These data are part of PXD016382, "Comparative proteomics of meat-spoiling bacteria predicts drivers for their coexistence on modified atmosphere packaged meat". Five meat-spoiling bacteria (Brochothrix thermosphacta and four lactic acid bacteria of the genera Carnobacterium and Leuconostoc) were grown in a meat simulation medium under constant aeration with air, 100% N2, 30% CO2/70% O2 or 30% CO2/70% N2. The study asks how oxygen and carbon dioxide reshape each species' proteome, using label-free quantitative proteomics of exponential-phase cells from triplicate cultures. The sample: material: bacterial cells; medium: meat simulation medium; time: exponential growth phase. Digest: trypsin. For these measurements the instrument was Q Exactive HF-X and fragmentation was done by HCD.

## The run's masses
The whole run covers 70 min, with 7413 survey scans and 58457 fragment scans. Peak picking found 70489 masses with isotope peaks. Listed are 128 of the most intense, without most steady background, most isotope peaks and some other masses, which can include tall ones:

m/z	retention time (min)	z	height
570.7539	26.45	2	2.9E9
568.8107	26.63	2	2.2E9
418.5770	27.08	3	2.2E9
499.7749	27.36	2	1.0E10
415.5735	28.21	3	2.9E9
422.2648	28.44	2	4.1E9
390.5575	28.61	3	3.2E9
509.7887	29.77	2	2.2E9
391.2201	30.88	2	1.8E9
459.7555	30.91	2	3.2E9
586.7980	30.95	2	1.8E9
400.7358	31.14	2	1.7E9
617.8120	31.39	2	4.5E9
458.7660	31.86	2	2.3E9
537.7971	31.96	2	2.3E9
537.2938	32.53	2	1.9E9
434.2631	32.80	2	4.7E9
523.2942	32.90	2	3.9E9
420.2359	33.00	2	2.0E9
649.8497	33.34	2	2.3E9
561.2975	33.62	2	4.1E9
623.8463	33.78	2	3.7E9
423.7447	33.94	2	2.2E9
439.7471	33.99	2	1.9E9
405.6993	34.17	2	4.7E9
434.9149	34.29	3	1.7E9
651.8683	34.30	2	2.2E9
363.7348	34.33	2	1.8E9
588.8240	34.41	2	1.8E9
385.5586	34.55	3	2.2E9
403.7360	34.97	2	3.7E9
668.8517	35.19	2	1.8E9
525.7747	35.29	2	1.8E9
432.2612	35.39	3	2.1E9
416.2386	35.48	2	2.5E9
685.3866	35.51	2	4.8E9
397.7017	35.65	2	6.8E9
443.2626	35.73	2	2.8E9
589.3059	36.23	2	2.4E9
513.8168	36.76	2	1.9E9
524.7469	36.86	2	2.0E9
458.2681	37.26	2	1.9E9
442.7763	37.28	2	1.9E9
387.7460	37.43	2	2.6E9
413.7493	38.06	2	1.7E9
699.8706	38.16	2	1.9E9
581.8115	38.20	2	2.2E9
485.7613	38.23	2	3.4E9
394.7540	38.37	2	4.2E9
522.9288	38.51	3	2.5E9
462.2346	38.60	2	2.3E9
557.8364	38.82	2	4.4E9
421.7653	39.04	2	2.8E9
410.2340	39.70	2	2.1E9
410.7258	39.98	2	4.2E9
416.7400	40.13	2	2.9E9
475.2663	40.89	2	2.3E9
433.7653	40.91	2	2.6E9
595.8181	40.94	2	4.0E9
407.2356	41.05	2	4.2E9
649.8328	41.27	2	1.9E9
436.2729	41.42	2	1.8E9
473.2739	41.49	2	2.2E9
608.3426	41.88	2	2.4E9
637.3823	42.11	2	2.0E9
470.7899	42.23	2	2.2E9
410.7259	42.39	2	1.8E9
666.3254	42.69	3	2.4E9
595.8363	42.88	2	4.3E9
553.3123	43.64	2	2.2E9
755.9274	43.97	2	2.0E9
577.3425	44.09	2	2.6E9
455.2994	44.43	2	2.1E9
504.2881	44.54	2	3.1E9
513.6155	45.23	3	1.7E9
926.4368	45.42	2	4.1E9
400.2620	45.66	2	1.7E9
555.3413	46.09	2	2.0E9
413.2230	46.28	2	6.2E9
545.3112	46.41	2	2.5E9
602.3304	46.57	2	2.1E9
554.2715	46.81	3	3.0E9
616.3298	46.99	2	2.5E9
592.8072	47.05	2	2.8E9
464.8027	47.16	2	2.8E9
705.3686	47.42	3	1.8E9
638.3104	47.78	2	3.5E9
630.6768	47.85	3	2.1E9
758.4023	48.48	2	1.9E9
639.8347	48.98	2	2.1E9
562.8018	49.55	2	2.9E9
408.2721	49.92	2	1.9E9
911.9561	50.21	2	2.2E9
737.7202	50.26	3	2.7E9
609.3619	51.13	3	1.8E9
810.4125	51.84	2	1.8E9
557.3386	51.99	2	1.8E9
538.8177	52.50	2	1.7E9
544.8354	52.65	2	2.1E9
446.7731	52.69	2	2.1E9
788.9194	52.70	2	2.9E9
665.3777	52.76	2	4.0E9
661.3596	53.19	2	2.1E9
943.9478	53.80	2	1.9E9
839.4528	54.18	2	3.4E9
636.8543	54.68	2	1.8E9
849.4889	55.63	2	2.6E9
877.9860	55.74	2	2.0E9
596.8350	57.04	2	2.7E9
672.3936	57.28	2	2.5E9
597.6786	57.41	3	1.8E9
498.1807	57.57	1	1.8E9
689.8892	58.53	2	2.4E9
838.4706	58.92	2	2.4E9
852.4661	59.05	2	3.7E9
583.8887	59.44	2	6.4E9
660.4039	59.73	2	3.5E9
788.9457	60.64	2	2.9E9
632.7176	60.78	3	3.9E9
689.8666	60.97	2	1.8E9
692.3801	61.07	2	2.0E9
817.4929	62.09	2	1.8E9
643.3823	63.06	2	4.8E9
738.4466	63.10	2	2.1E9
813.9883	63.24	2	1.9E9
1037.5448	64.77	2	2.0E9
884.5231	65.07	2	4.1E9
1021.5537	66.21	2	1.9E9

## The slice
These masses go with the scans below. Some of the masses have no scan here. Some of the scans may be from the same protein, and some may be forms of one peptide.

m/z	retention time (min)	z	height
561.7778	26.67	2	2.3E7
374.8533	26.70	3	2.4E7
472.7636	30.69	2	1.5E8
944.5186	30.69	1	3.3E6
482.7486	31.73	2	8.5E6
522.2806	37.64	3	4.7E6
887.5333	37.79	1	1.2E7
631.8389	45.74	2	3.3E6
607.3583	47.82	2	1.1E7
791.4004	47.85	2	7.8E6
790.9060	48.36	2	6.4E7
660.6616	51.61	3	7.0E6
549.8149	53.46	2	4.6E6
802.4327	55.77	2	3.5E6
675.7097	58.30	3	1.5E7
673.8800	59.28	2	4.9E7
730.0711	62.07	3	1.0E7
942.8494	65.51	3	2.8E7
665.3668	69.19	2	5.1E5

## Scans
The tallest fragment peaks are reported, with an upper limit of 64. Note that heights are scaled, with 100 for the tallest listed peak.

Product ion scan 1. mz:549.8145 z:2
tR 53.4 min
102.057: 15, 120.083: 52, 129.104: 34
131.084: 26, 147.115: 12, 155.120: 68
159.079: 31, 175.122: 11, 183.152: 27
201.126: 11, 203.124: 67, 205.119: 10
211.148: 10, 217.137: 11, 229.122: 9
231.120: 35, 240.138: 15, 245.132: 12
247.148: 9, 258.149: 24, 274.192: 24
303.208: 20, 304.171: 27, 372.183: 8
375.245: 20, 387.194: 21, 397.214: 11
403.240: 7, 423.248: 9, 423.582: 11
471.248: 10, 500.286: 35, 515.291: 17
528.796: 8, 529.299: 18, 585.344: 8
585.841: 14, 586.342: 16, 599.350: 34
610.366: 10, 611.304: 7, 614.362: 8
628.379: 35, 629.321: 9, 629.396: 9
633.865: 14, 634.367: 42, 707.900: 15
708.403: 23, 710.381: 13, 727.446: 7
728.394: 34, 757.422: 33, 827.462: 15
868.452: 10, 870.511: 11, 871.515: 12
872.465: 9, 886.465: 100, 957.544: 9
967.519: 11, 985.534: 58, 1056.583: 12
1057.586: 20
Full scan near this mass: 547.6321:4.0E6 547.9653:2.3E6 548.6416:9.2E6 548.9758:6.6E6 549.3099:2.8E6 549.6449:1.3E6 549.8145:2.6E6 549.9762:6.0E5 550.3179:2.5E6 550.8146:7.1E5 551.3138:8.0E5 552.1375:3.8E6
Fragment assignments: y1 +R = 175.122; y4 +IDP = 500.286; y6 +EV = 728.394; b3 +GLS = 258.149; b6 +LEV = 599.350; b8 +ID = 827.462; y6-18 = 710.381; b3-18 = 240.138; immonium E = 102.057
Rank 1: GLSLEVIDPR
Chance of being right: 45%
Not ruled out: GISLEVIDPR (45%)
The sequence fits with Ile and with Leu.
From: Alpha-ketoacid dehydrogenase subunit beta (MX635_09805, A0AAW8RAJ5, Carnobacterium divergens)

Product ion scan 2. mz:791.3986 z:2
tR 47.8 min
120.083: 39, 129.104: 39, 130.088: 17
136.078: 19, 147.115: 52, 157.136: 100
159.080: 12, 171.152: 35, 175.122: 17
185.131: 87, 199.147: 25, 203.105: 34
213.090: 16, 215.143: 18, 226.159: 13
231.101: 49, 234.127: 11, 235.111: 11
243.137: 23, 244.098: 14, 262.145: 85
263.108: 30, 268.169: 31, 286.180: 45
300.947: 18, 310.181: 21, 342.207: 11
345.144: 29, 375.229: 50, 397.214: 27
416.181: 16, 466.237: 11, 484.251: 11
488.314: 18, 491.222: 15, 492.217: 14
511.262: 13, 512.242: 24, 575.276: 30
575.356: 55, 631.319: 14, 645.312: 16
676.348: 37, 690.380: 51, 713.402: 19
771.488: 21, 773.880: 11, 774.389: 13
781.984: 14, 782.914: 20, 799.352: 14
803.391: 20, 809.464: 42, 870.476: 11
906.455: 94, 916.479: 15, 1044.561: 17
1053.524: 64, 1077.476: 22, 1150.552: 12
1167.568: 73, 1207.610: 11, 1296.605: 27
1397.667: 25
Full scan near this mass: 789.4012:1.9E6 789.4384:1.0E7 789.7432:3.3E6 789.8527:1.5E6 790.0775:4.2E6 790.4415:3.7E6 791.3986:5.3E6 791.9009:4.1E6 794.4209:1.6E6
Fragment assignments: y1 +K = 147.115; y2 +D = 262.145; y3 +I = 375.229; y4 +I = 488.314; y6 +N[Deamidated]S = 690.380; y8 +DT = 906.455; y9 +F = 1053.524; y10 +N = 1167.568; y11 +E = 1296.605; y12 +T = 1397.667; b2 +AL = 185.131; b3 +T = 286.180; y1-18 = 129.104; y1-17 = 130.088; y10-17 = 1150.552; b3-18 = 268.169; b4-18 = 397.214; b5-18 = 511.262; b5-17 = 512.242; a2 = 157.136; int TE-28 = 203.105; int TE-18 = 213.090; int LT = 215.143; int TE = 231.101; int FD-28 = 235.111; int EN = 244.098; int FD = 263.108; int IID = 342.207; int TEN = 345.144; int TENF = 492.217; immonium F = 120.083
Rank 1: ALTENFDTN[Deamidated]SIIDK
Chance of being right: 98%
From: Isoleucyl-tRNA synthetase (BTBSAS_30070, A0A291KEF0)

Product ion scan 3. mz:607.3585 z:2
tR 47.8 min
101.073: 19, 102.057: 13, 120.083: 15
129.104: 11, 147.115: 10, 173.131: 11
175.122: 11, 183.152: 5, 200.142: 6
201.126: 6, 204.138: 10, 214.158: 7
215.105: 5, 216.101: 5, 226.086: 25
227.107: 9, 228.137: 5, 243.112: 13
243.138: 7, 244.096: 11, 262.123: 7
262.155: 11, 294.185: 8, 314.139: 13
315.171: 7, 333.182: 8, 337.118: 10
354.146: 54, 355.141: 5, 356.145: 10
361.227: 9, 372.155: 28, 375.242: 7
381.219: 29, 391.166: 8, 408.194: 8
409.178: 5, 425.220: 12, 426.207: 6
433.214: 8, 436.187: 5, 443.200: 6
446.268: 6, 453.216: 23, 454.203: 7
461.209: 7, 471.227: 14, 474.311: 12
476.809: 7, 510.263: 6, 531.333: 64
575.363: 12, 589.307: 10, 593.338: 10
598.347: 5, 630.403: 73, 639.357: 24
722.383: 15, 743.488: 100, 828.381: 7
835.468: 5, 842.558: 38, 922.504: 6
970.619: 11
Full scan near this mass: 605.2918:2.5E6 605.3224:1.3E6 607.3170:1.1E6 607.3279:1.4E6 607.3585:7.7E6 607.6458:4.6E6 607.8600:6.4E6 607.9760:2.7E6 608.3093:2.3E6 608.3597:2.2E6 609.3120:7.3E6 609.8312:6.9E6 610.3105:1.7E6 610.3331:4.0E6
Fragment assignments: y1 +R = 175.122; y2 +S = 262.155; y3 +V = 361.227; y4 +L = 474.311; y5 +G = 531.333; y6 +V = 630.403; y7 +I = 743.488; y8 +V = 842.558; y9 +Q = 970.619; b2 +EN = 244.096; b3 +Q = 372.155; b4 +V = 471.227; y9-18(2+) = 476.809; b2-18 = 226.086; b3-18 = 354.146; b4-18 = 453.216; b4-17 = 454.203; a1 = 102.057; a2 = 216.101; p-18(2+) = 598.347; int QV-28 = 200.142; int QV = 228.137; int NQ = 243.112; immonium Q = 101.073
Rank 1: ENQVIVGLVSR
Chance of being right: 99%
From: CBS domain-containing protein (BTBSAS_10193, A0A1D2KCF5)
Another precursor seems to contribute: MSHISTGGGASLEFIEGK, charge 3, m/z 607.64; its peaks: y1 = 147.115; y2 = 204.138; y3 = 333.182; b3 = 356.145; y4 = 446.268; y5 = 593.338; y6 = 722.383; b9 = 828.381; y7 = 835.468; y8 = 922.504

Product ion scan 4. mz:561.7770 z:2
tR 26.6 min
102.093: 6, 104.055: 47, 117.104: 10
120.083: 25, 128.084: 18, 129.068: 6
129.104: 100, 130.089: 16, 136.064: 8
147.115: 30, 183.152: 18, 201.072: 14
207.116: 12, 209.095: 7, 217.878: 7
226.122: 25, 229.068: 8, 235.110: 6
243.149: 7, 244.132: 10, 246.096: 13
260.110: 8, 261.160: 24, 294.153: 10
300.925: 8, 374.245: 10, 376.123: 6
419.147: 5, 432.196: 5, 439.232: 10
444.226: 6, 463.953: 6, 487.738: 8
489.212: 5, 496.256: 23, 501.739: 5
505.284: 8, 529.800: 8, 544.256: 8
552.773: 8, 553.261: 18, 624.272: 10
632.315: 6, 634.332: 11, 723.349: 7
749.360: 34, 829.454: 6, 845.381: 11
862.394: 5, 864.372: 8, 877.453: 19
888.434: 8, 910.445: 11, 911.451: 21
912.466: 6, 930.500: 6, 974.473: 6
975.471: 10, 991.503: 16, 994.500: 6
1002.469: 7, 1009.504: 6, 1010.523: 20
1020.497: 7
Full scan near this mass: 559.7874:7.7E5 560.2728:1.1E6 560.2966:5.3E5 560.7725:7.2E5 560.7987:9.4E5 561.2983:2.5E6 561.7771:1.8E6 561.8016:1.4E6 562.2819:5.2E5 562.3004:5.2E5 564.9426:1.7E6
Fragment assignments: y1 +K = 147.115; y2 +N = 261.160; y3 +L = 374.245; y4 +M = 505.284; y5 +E = 634.332; y6 +D = 749.360; y7 +K = 877.453; y7(2+) = 439.232; y8 +N = 991.503; y8(2+) = 496.256; b2 +MN = 246.096; b7 = 862.394; y1-18 = 129.104; y1-17 = 130.089; y2-18 = 243.149; y2-17 = 244.132; y8-17 = 974.473; y8-17(2+) = 487.738; b2-17 = 229.068; p-18(2+) = 552.773; p-17(2+) = 553.261; int DEM = 376.123; immonium M = 104.055
Rank 1: MNKDEMLNK
Chance of being right: 99%
From: Isoleucyl-tRNA synthetase (BTBSAS_30070, A0A291KEF0)

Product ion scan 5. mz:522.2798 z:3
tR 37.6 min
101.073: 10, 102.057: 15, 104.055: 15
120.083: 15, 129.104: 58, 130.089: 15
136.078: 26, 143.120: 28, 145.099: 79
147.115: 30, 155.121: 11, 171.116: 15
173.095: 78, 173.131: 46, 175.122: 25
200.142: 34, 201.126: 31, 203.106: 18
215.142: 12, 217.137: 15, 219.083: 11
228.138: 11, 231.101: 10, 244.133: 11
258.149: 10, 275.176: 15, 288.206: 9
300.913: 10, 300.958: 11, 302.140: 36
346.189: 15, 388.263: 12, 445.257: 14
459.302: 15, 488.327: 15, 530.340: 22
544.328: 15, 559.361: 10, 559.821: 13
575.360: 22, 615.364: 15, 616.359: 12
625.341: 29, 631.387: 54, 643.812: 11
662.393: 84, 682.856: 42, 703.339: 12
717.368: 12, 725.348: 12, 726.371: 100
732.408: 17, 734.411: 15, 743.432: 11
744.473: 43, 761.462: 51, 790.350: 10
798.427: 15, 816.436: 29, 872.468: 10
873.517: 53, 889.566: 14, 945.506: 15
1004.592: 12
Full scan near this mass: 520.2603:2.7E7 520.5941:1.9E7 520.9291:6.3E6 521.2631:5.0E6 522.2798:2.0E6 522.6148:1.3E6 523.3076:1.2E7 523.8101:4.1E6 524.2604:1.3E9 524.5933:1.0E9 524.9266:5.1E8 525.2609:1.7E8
Fragment assignments: y1 +R = 175.122; y2 +I = 288.206; y4 +TV = 488.327; y5 +S = 575.360; y6 +S = 662.393; y7 +V = 761.462; y8 +K = 889.566; y9 +D = 1004.592; y10(2+) +N = 559.821; y11(2+) +M = 625.341; y12(2+) +D = 682.856; y13(2+) +S = 726.371; b2 +LS = 201.126; y13-18(2+) = 717.368; a2 = 173.131; immonium M = 104.055
Rank 1: LSDMNDKVSSTVIR
Chance of being right: 99%
From: Riboflavin biosynthesis protein (CNY62_12475, A0A1D2KQZ9)
Another precursor seems to contribute: GIEQAVVGNR, charge 2, m/z 521.79; its peaks: b2 = 171.116; y3 = 346.189; y4 = 445.257; y5 = 544.328; y6 = 615.364; y8 = 872.468

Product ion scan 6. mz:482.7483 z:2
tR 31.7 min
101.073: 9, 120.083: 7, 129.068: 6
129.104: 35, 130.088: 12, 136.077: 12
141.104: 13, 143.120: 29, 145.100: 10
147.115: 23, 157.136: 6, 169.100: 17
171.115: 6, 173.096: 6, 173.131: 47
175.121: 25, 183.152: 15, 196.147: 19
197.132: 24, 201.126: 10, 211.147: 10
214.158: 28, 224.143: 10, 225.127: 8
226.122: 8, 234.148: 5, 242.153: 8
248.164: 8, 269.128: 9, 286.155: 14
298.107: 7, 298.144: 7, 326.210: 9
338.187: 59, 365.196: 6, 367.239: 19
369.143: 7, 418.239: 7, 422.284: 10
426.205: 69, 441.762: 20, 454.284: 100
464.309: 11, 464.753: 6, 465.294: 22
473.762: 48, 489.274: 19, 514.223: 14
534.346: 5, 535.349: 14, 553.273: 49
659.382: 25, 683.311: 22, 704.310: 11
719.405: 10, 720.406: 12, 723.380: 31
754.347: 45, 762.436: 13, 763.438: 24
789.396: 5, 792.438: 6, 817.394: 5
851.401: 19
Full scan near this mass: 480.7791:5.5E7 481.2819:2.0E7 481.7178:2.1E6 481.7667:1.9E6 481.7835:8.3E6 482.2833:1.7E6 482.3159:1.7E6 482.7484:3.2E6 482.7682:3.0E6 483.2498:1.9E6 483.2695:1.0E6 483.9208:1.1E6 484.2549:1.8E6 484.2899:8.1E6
Fragment assignments: y1 +R = 175.121; y2 +Y = 338.187; y5 +ETD = 683.311; y6 +A = 754.347; y7 +P = 851.401; y7(2+) = 426.205; b2 +LP = 211.147; a2 = 183.152; int PAE = 298.144; int PAETD = 514.223; immonium Y = 136.077
Rank 1: LPAETDYR
Chance of being right: 99%
From: Magnesium-transporting ATPase (CNY62_00065, A0A1D2LL14)

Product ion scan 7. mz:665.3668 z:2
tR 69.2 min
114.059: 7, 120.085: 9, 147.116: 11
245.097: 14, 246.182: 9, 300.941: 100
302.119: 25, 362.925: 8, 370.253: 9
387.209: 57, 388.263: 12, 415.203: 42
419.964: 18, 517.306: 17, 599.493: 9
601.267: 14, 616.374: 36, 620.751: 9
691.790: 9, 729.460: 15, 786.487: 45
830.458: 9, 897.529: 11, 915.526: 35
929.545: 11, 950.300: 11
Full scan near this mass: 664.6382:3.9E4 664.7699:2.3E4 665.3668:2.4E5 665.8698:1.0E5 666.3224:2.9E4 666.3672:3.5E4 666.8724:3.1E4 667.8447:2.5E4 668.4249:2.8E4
Fragment assignments: y1 +K = 147.116; y3 +QL = 388.263; y4 +E = 517.306; y5 +V = 616.374; y6 +L = 729.460; y7 +G = 786.487; y8 +E = 915.526; b2 +FN[Ammonia-loss] = 245.097; b3 +G = 302.119; b4 +I = 415.203; b6 +EG = 601.267; y3-18 = 370.253; y8-18 = 897.529; a4 = 387.209; immonium F = 120.085
Rank 1: FN[Ammonia-loss]GIEGLVEQLK
Chance of being right: 75%
From: Riboflavin biosynthesis protein (CNY62_12475, A0A1D2KQZ9), if the peptide is right

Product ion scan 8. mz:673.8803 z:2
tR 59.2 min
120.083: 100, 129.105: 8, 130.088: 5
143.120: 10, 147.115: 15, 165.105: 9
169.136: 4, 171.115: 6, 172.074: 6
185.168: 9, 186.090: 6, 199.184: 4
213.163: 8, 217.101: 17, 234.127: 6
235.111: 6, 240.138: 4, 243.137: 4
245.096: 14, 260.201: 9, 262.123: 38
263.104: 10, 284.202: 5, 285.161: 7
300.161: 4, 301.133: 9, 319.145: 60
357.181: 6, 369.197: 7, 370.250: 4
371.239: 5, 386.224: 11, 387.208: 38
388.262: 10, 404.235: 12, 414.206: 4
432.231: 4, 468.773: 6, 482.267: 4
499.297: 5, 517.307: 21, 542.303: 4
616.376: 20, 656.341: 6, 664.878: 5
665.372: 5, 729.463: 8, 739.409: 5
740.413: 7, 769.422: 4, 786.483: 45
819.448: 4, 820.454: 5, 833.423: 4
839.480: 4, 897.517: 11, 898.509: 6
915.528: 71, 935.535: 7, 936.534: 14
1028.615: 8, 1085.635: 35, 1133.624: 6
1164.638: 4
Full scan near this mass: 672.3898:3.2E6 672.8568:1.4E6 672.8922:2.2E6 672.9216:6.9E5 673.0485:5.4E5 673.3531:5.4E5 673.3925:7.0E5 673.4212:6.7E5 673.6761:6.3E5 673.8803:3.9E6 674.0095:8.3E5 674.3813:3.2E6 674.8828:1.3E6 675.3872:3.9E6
Fragment assignments: y1 +K = 147.115; y2 +L = 260.201; y3 +Q = 388.262; y4 +E = 517.307; y5 +V = 616.376; y6 +L = 729.463; y7 +G = 786.483; y8 +E = 915.528; y9 +I = 1028.615; y10 +G = 1085.635; b2 +FN = 262.123; b3 +G = 319.145; b4 +I = 432.231; y1-18 = 129.105; y1-17 = 130.088; y3-18 = 370.250; y3-17 = 371.239; y4-18 = 499.297; y8-18 = 897.517; y8-17 = 898.509; b2-17 = 245.096; b3-18 = 301.133; a2 = 234.127; a4 = 404.235; p-18(2+) = 664.878; p-17(2+) = 665.372; int GI-28 = 143.120; int GI = 171.115; int NG = 172.074; int LV-28 = 185.168; int LV = 213.163; int IE = 243.137; int NGI = 285.161; int GIE = 300.161; int VEQ = 357.181; int NGIE = 414.206; immonium F = 120.083
Rank 1: FNGIEGLVEQLK
Chance of being right: 99%
From: Riboflavin biosynthesis protein (CNY62_12475, A0A1D2KQZ9)

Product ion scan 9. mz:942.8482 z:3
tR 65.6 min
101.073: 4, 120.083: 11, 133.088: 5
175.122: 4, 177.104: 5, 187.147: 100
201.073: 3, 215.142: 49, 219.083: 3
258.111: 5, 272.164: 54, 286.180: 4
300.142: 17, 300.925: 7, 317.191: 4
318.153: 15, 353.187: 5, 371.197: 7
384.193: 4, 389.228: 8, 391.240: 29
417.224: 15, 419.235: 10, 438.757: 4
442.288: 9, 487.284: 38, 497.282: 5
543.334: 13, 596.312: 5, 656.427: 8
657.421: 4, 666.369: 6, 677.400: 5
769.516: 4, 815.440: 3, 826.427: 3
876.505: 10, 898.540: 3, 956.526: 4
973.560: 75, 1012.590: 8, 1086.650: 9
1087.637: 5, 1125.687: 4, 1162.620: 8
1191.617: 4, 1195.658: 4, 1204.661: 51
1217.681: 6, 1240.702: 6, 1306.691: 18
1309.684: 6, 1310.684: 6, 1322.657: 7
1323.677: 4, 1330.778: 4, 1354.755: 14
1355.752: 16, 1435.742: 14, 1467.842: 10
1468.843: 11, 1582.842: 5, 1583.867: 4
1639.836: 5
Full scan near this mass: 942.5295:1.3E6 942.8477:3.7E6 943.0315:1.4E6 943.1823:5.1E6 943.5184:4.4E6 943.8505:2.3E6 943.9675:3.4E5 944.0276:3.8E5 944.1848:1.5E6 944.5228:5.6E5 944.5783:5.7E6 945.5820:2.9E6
Fragment assignments: y1 +R = 175.122; y6 = 666.369; y8 +PI = 876.505; y8(2+) = 438.757; y9 +P = 973.560; y9(2+) = 487.284; y10 +L = 1086.650; y11 +M = 1217.681; y12 +L = 1330.778; y14 +HD = 1582.842; y22(2+) = 1204.661; y24(2+) +GF = 1306.691; b2 +TI = 215.142; b3 +G = 272.164; b4 +F = 419.235; y9-17 = 956.526; y22-18(2+) = 1195.658; a2 = 187.147; a4 = 391.240; int PTAN = 384.193; int PTANI = 497.282; immonium F = 120.083
Rank 1: TIGFPTANILTDHDLMLPPIGVYATR
Chance of being right: 90%
From: Riboflavin biosynthesis protein (CNY62_12475, A0A1D2KQZ9)
Another precursor seems to contribute: MSVVINDLNEIITGPLR, charge 2, m/z 942.53; its peaks: b2 = 219.083; b3 = 318.153; b4 = 417.224; y5 = 543.334; y9 = 1012.590; y10 = 1125.687; y11 = 1240.702; y12 = 1354.755; y13 = 1467.842

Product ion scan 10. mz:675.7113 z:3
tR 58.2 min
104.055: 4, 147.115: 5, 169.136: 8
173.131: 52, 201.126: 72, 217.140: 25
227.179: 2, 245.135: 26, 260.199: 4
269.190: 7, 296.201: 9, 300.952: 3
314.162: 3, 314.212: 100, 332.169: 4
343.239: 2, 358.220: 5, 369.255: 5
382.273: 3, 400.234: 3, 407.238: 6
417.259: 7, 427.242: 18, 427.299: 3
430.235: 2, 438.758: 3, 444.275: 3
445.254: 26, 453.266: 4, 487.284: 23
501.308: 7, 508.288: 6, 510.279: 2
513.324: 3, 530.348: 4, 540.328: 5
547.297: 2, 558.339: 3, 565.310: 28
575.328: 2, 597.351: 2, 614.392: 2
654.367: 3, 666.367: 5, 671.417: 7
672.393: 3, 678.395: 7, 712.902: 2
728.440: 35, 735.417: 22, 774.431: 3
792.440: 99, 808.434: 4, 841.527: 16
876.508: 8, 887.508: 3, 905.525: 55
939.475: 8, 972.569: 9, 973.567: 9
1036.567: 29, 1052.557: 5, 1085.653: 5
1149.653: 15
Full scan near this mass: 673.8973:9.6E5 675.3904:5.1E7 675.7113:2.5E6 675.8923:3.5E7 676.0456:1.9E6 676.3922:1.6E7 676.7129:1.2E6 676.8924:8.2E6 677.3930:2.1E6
Against scan 9, the neutral mass is about 801.41 Da lighter. Shared peaks include scan 9's y6, y8, y8(2+), y9 and y9(2+).
Fragment assignments: y4 = 510.279; y6 +GV = 666.367; y8 +PI = 876.508; y8(2+) = 438.758; y9 +P = 973.567; y9(2+) = 487.284; b2 +IL = 227.179; b7 = 808.434; b8 +M = 939.475; b9 +L = 1052.557; immonium M = 104.055
Rank 1: ILTDHDLMLPPIGVYATR
Chance of being right: 80%
From: Riboflavin biosynthesis protein (CNY62_12475, A0A1D2KQZ9), if the peptide is right

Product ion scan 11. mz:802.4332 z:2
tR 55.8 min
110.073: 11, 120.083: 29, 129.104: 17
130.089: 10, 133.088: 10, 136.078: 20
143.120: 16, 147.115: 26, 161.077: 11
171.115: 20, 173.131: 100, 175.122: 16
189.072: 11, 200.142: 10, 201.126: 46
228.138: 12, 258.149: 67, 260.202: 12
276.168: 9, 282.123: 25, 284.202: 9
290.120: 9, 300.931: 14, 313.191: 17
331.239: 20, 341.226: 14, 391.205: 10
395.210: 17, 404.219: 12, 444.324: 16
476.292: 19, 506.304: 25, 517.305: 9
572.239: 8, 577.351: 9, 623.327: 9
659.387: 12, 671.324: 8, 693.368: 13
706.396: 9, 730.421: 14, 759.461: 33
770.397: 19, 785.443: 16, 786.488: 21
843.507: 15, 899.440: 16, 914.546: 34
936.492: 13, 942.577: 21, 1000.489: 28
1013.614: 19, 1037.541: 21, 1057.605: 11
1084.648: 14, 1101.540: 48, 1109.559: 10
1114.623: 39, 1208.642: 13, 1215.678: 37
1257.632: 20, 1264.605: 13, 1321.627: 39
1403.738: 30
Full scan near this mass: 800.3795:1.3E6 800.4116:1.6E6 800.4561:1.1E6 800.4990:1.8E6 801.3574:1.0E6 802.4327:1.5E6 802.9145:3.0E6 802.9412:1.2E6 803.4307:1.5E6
Fragment assignments: y1 +K = 147.115; y2 +L = 260.202; y3 +A = 331.239; y4 +L = 444.324; y7 +NDI = 786.488; y9 +GV = 942.577; y10 +D = 1057.605; y11 +G = 1114.623; y12 +T = 1215.678; y14 +GM = 1403.738; b2 +TV = 201.126; b3 +G = 258.149; y1-18 = 129.104; y1-17 = 130.089; y14-18(2+) = 693.368; a2 = 173.131; int GMT = 290.120
Rank 1: TVGMTGDGVNDILALK
Chance of being right: 99%
From: Magnesium-transporting ATPase (CNY62_00065, A0A1D2LL14)
Another precursor seems to contribute: GLIGYTTEFM[Oxidation]SLTR, charge 2, m/z 802.91; its peaks: b2 = 171.115; y1 = 175.122; b3 = 284.202; b4 = 341.226; y4 = 476.292; y5 = 623.327; y6 = 770.397; y7 = 899.440; y8 = 1000.489; y9 = 1101.540; y10 = 1264.605; y11 = 1321.627

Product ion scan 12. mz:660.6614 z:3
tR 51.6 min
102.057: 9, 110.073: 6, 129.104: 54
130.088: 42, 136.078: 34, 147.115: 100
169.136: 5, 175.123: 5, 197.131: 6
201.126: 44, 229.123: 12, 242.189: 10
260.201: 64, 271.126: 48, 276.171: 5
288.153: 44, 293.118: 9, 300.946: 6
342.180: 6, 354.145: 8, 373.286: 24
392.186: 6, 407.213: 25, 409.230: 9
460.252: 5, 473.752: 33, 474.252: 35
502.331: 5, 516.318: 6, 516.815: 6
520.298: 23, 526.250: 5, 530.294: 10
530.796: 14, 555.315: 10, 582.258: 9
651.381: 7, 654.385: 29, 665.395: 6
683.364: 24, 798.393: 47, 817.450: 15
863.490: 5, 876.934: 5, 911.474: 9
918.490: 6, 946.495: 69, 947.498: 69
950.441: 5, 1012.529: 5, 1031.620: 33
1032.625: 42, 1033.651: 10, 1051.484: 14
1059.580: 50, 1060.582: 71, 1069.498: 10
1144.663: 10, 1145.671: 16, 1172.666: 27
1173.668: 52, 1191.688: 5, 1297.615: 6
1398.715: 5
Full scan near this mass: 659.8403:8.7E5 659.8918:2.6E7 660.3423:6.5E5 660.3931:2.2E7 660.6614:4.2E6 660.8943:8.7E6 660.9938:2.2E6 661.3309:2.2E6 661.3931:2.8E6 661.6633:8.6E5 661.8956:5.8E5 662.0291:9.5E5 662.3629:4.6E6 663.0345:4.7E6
Fragment assignments: y1 +R = 175.123; y2 +T = 276.171; y3 +M = 407.213; y4 +L = 520.298; y5 +Y = 683.364; y6 +D = 798.393; y7 +I = 911.474; y8 +T = 1012.529; y12 = 1398.715; b2 +DI = 229.123; b5 +SEH = 582.258; b10 = 1069.498; b12 +ID = 1297.615; b9-18 = 950.441; b10-18 = 1051.484; b10-18(2+) = 526.250; a2 = 201.126; int SEH = 354.145; int IDY = 392.186; immonium E = 102.057; immonium H = 110.073; immonium Y = 136.078
Rank 1: DISEHPSTTTIDYLMTR
Chance of being right: 99%
From: CBS domain-containing protein (BTBSAS_10193, A0A1D2KCF5)

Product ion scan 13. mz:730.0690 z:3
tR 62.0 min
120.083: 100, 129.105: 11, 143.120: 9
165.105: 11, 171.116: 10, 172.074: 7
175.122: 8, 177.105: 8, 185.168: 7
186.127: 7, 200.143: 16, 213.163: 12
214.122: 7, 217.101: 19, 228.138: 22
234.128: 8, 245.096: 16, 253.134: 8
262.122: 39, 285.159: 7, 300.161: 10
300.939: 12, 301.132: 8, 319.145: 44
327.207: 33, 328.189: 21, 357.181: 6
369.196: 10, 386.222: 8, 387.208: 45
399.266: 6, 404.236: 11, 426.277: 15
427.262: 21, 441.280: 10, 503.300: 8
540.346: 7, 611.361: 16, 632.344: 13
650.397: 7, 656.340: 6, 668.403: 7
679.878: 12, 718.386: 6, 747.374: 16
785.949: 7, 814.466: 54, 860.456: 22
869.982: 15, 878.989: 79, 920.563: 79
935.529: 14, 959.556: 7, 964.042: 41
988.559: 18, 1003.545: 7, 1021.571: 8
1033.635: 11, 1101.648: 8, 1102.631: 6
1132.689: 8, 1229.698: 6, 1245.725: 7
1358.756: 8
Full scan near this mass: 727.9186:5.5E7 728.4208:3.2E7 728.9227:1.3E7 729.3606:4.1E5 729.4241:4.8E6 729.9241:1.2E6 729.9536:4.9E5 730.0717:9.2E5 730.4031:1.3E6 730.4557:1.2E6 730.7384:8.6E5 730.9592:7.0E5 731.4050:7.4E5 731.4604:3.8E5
Compared with scan 8, the neutral mass is about 841.44 Da heavier. The peaks in common include scan 8's b2 and b3. Shifted by that mass: that scan's y1 to 988.559 (y8 here), y2 to 1101.648 (y9 here), y3 to 1229.698 (y10 here), y4 to 1358.756 (y11 here).
Fragment assignments: y1 +R = 175.122; y4 +INT = 503.300; y5 +E = 632.344; y6 +D = 747.374; y7 +L = 860.456; y8 +K = 988.559; y9 +L = 1101.648; y10 +Q = 1229.698; y11 +E = 1358.756; y11(2+) = 679.878; y13(2+) +LV = 785.949; y14(2+) +G = 814.466; y15(2+) +E = 878.989; y16(2+) +I = 935.529; y17(2+) +G = 964.042; b2 +FN = 262.122; b3 +G = 319.145; y15-18(2+) = 869.982; b2-17 = 245.096; b3-18 = 301.132; a2 = 234.128; int GI-28 = 143.120; int GI = 171.116; int NG = 172.074; int LV-28 = 185.168; int IN-28 = 200.143; int LV = 213.163; int IN = 228.138; int NGI = 285.159; int GIE = 300.161; int VEQ = 357.181; immonium F = 120.083
Rank 1: FNGIEGLVEQLKLDEINTR
Chance of being right: 99%
From: Riboflavin biosynthesis protein (CNY62_12475, A0A1D2KQZ9)

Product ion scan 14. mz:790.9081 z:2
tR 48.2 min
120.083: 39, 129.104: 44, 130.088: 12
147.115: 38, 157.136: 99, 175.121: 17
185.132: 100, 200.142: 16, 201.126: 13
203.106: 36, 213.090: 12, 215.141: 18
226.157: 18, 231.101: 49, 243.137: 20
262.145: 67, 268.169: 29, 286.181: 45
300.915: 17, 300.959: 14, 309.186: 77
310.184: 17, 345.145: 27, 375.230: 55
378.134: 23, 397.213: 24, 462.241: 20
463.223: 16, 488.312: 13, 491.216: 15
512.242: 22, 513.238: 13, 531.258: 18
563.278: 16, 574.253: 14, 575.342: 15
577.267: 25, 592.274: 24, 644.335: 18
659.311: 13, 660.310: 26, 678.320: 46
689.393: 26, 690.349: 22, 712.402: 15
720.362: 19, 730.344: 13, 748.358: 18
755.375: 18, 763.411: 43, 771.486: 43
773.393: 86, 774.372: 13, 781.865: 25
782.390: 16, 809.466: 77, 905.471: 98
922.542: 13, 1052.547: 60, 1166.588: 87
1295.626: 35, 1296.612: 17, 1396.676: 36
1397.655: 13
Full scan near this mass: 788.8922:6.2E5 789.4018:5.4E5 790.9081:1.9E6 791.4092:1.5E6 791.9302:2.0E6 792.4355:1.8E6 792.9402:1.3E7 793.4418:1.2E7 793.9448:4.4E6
Against scan 2, the neutral mass is about 0.98 Da lighter. Recurring here: scan 2's b2, b3, y1, y2, y3 and y4. Moved by the same mass: that scan's y6 to 689.393, y8 to 905.471, y9 to 1052.547, y10 to 1166.588, y11 to 1295.626.
Fragment assignments: y1 +K = 147.115; y2 +D = 262.145; y3 +I = 375.230; y4 +I = 488.312; y5 +S = 575.342; y6 +N = 689.393; y8 +DT = 905.471; y9 +F = 1052.547; y10 +N = 1166.588; y11 +E = 1295.626; y12 +T = 1396.676; y13(2+) +L = 755.375; b2 +AL = 185.132; b3 +T = 286.181; y1-18 = 129.104; y1-17 = 130.088; b3-18 = 268.169; b4-18 = 397.213; b5-17 = 512.242; b6-17 = 659.311; a2 = 157.136; p-17(2+) = 782.390; int SI = 201.126; int TE-28 = 203.106; int TE-18 = 213.090; int LT = 215.141; int TE = 231.101; int TEN = 345.145; immonium F = 120.083
Rank 1: ALTENFDTNSIIDK
Chance of being right: 99%
From: Isoleucyl-tRNA synthetase (BTBSAS_30070, A0A291KEF0)

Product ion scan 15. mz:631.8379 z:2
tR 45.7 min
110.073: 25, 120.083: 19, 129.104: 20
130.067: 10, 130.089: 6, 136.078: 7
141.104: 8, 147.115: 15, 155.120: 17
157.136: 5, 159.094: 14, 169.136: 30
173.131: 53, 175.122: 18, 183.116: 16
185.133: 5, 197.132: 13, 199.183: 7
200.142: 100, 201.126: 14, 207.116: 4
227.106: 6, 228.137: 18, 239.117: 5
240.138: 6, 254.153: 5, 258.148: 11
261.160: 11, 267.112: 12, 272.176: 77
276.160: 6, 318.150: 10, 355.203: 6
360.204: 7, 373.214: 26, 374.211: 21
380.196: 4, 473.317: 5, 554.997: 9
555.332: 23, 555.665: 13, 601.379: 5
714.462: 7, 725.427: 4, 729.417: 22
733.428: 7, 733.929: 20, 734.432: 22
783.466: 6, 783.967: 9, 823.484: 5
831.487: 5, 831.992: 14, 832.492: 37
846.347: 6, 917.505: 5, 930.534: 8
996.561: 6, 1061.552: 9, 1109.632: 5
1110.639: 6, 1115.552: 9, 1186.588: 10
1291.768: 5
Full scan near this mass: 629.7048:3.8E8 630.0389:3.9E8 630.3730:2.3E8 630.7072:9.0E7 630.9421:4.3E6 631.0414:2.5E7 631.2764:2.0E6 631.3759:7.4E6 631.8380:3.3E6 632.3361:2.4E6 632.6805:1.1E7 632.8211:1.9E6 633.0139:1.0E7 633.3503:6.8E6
Fragment assignments: y1 +K = 147.115; y2 +E = 276.160; y8 = 996.561; b2 +HE = 267.112; b3 +L = 380.196; y1-18 = 129.104; y1-17 = 130.089; y2-18 = 258.148; a2 = 239.117; immonium H = 110.073; immonium Y = 136.078
Rank 1: HELIMSYIEK
Chance of being right: 90%
From: CBS domain-containing protein (BTBSAS_10193, A0A1D2KCF5)

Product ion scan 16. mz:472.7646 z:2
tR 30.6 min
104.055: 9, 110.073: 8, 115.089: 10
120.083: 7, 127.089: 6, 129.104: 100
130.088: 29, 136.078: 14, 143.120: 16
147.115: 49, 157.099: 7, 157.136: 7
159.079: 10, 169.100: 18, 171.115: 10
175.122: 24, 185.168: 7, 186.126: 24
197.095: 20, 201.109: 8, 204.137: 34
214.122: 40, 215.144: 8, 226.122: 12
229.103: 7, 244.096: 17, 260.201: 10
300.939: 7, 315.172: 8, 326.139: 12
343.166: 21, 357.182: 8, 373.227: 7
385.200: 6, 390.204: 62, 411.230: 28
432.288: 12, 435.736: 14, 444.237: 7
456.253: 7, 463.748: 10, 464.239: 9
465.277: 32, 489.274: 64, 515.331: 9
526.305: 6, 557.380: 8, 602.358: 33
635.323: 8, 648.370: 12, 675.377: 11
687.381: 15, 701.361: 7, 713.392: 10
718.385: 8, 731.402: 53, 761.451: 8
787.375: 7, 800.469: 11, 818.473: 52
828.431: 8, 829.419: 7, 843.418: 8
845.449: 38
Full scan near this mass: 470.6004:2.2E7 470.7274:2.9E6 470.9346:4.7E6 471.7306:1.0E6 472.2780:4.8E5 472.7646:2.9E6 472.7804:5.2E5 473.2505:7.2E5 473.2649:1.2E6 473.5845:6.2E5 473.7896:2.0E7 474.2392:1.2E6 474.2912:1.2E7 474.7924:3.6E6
Fragment assignments: y1 +K = 147.115; y2 +G = 204.137; y4 +GE = 390.204; y5 +V = 489.274; y6 +L = 602.358; y7 +E = 731.402; y8 +N = 845.449; b2 +VN = 214.122; b3 +E = 343.166; b4 +L = 456.253; y1-18 = 129.104; y1-17 = 130.088; y7-18 = 713.392; b2-17 = 197.095; b3-17 = 326.139; a2 = 186.126; a3 = 315.172; int VG = 157.099; int NE = 244.096; int NEL = 357.182
Rank 1: VNELVGEGK
Chance of being right: 99%
From: Isoleucyl-tRNA synthetase (BTBSAS_30070, A0A291KEF0)

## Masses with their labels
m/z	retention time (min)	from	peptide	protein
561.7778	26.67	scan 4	MNKDEMLNK	Isoleucyl-tRNA synthetase (A0A291KEF0)
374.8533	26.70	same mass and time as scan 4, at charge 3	MNKDEMLNK	Isoleucyl-tRNA synthetase (A0A291KEF0)
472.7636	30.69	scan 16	VNELVGEGK	Isoleucyl-tRNA synthetase (A0A291KEF0)
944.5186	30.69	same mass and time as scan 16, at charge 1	VNELVGEGK	Isoleucyl-tRNA synthetase (A0A291KEF0)
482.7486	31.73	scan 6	LPAETDYR	Magnesium-transporting ATPase (A0A1D2LL14)
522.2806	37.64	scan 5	LSDMNDKVSSTVIR	Riboflavin biosynthesis protein (A0A1D2KQZ9)
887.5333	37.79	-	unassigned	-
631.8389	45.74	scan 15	HELIMSYIEK	CBS domain-containing protein (A0A1D2KCF5)
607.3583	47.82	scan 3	ENQVIVGLVSR	CBS domain-containing protein (A0A1D2KCF5)
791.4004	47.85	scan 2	ALTENFDTN[Deamidated]SIIDK	Isoleucyl-tRNA synthetase (A0A291KEF0)
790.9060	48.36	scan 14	ALTENFDTNSIIDK	Isoleucyl-tRNA synthetase (A0A291KEF0)
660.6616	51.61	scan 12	DISEHPSTTTIDYLMTR	CBS domain-containing protein (A0A1D2KCF5)
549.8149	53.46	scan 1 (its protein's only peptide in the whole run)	GLSLEVIDPR (I or L uncertain)	Alpha-ketoacid dehydrogenase subunit beta (A0AAW8RAJ5) (rests on one peptide)
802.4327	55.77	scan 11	TVGMTGDGVNDILALK	Magnesium-transporting ATPase (A0A1D2LL14)
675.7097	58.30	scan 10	ILTDHDLMLPPIGVYATR (uncertain)	Riboflavin biosynthesis protein (A0A1D2KQZ9), if the peptide is right
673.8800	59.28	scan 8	FNGIEGLVEQLK	Riboflavin biosynthesis protein (A0A1D2KQZ9)
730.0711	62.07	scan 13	FNGIEGLVEQLKLDEINTR	Riboflavin biosynthesis protein (A0A1D2KQZ9)
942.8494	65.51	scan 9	TIGFPTANILTDHDLMLPPIGVYATR	Riboflavin biosynthesis protein (A0A1D2KQZ9)
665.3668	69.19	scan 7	FN[Ammonia-loss]GIEGLVEQLK (uncertain)	Riboflavin biosynthesis protein (A0A1D2KQZ9), if the peptide is right

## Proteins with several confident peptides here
- Scans 2, 4, 14 and 16: 3 peptides of Isoleucyl-tRNA synthetase (BTBSAS_30070, A0A291KEF0). These scans cover residues 1-18 and 42-55 of its 62 residues.
- Scans 3, 12 and 15: 3 peptides of CBS domain-containing protein (BTBSAS_10193, A0A1D2KCF5). These scans cover residues 5-14, 242-258 and 289-299 of its 437 residues.
- Scans 5, 8, 9 and 13: 4 peptides of Riboflavin biosynthesis protein (CNY62_12475, A0A1D2KQZ9). These scans cover residues 158-171, 205-230 and 288-306 of its 316 residues. Scans 7 and 10 may belong here too.
- Scans 6 and 11: 2 peptides of Magnesium-transporting ATPase (CNY62_00065, A0A1D2LL14). These scans cover residues 493-500 and 530-545 of its 777 residues.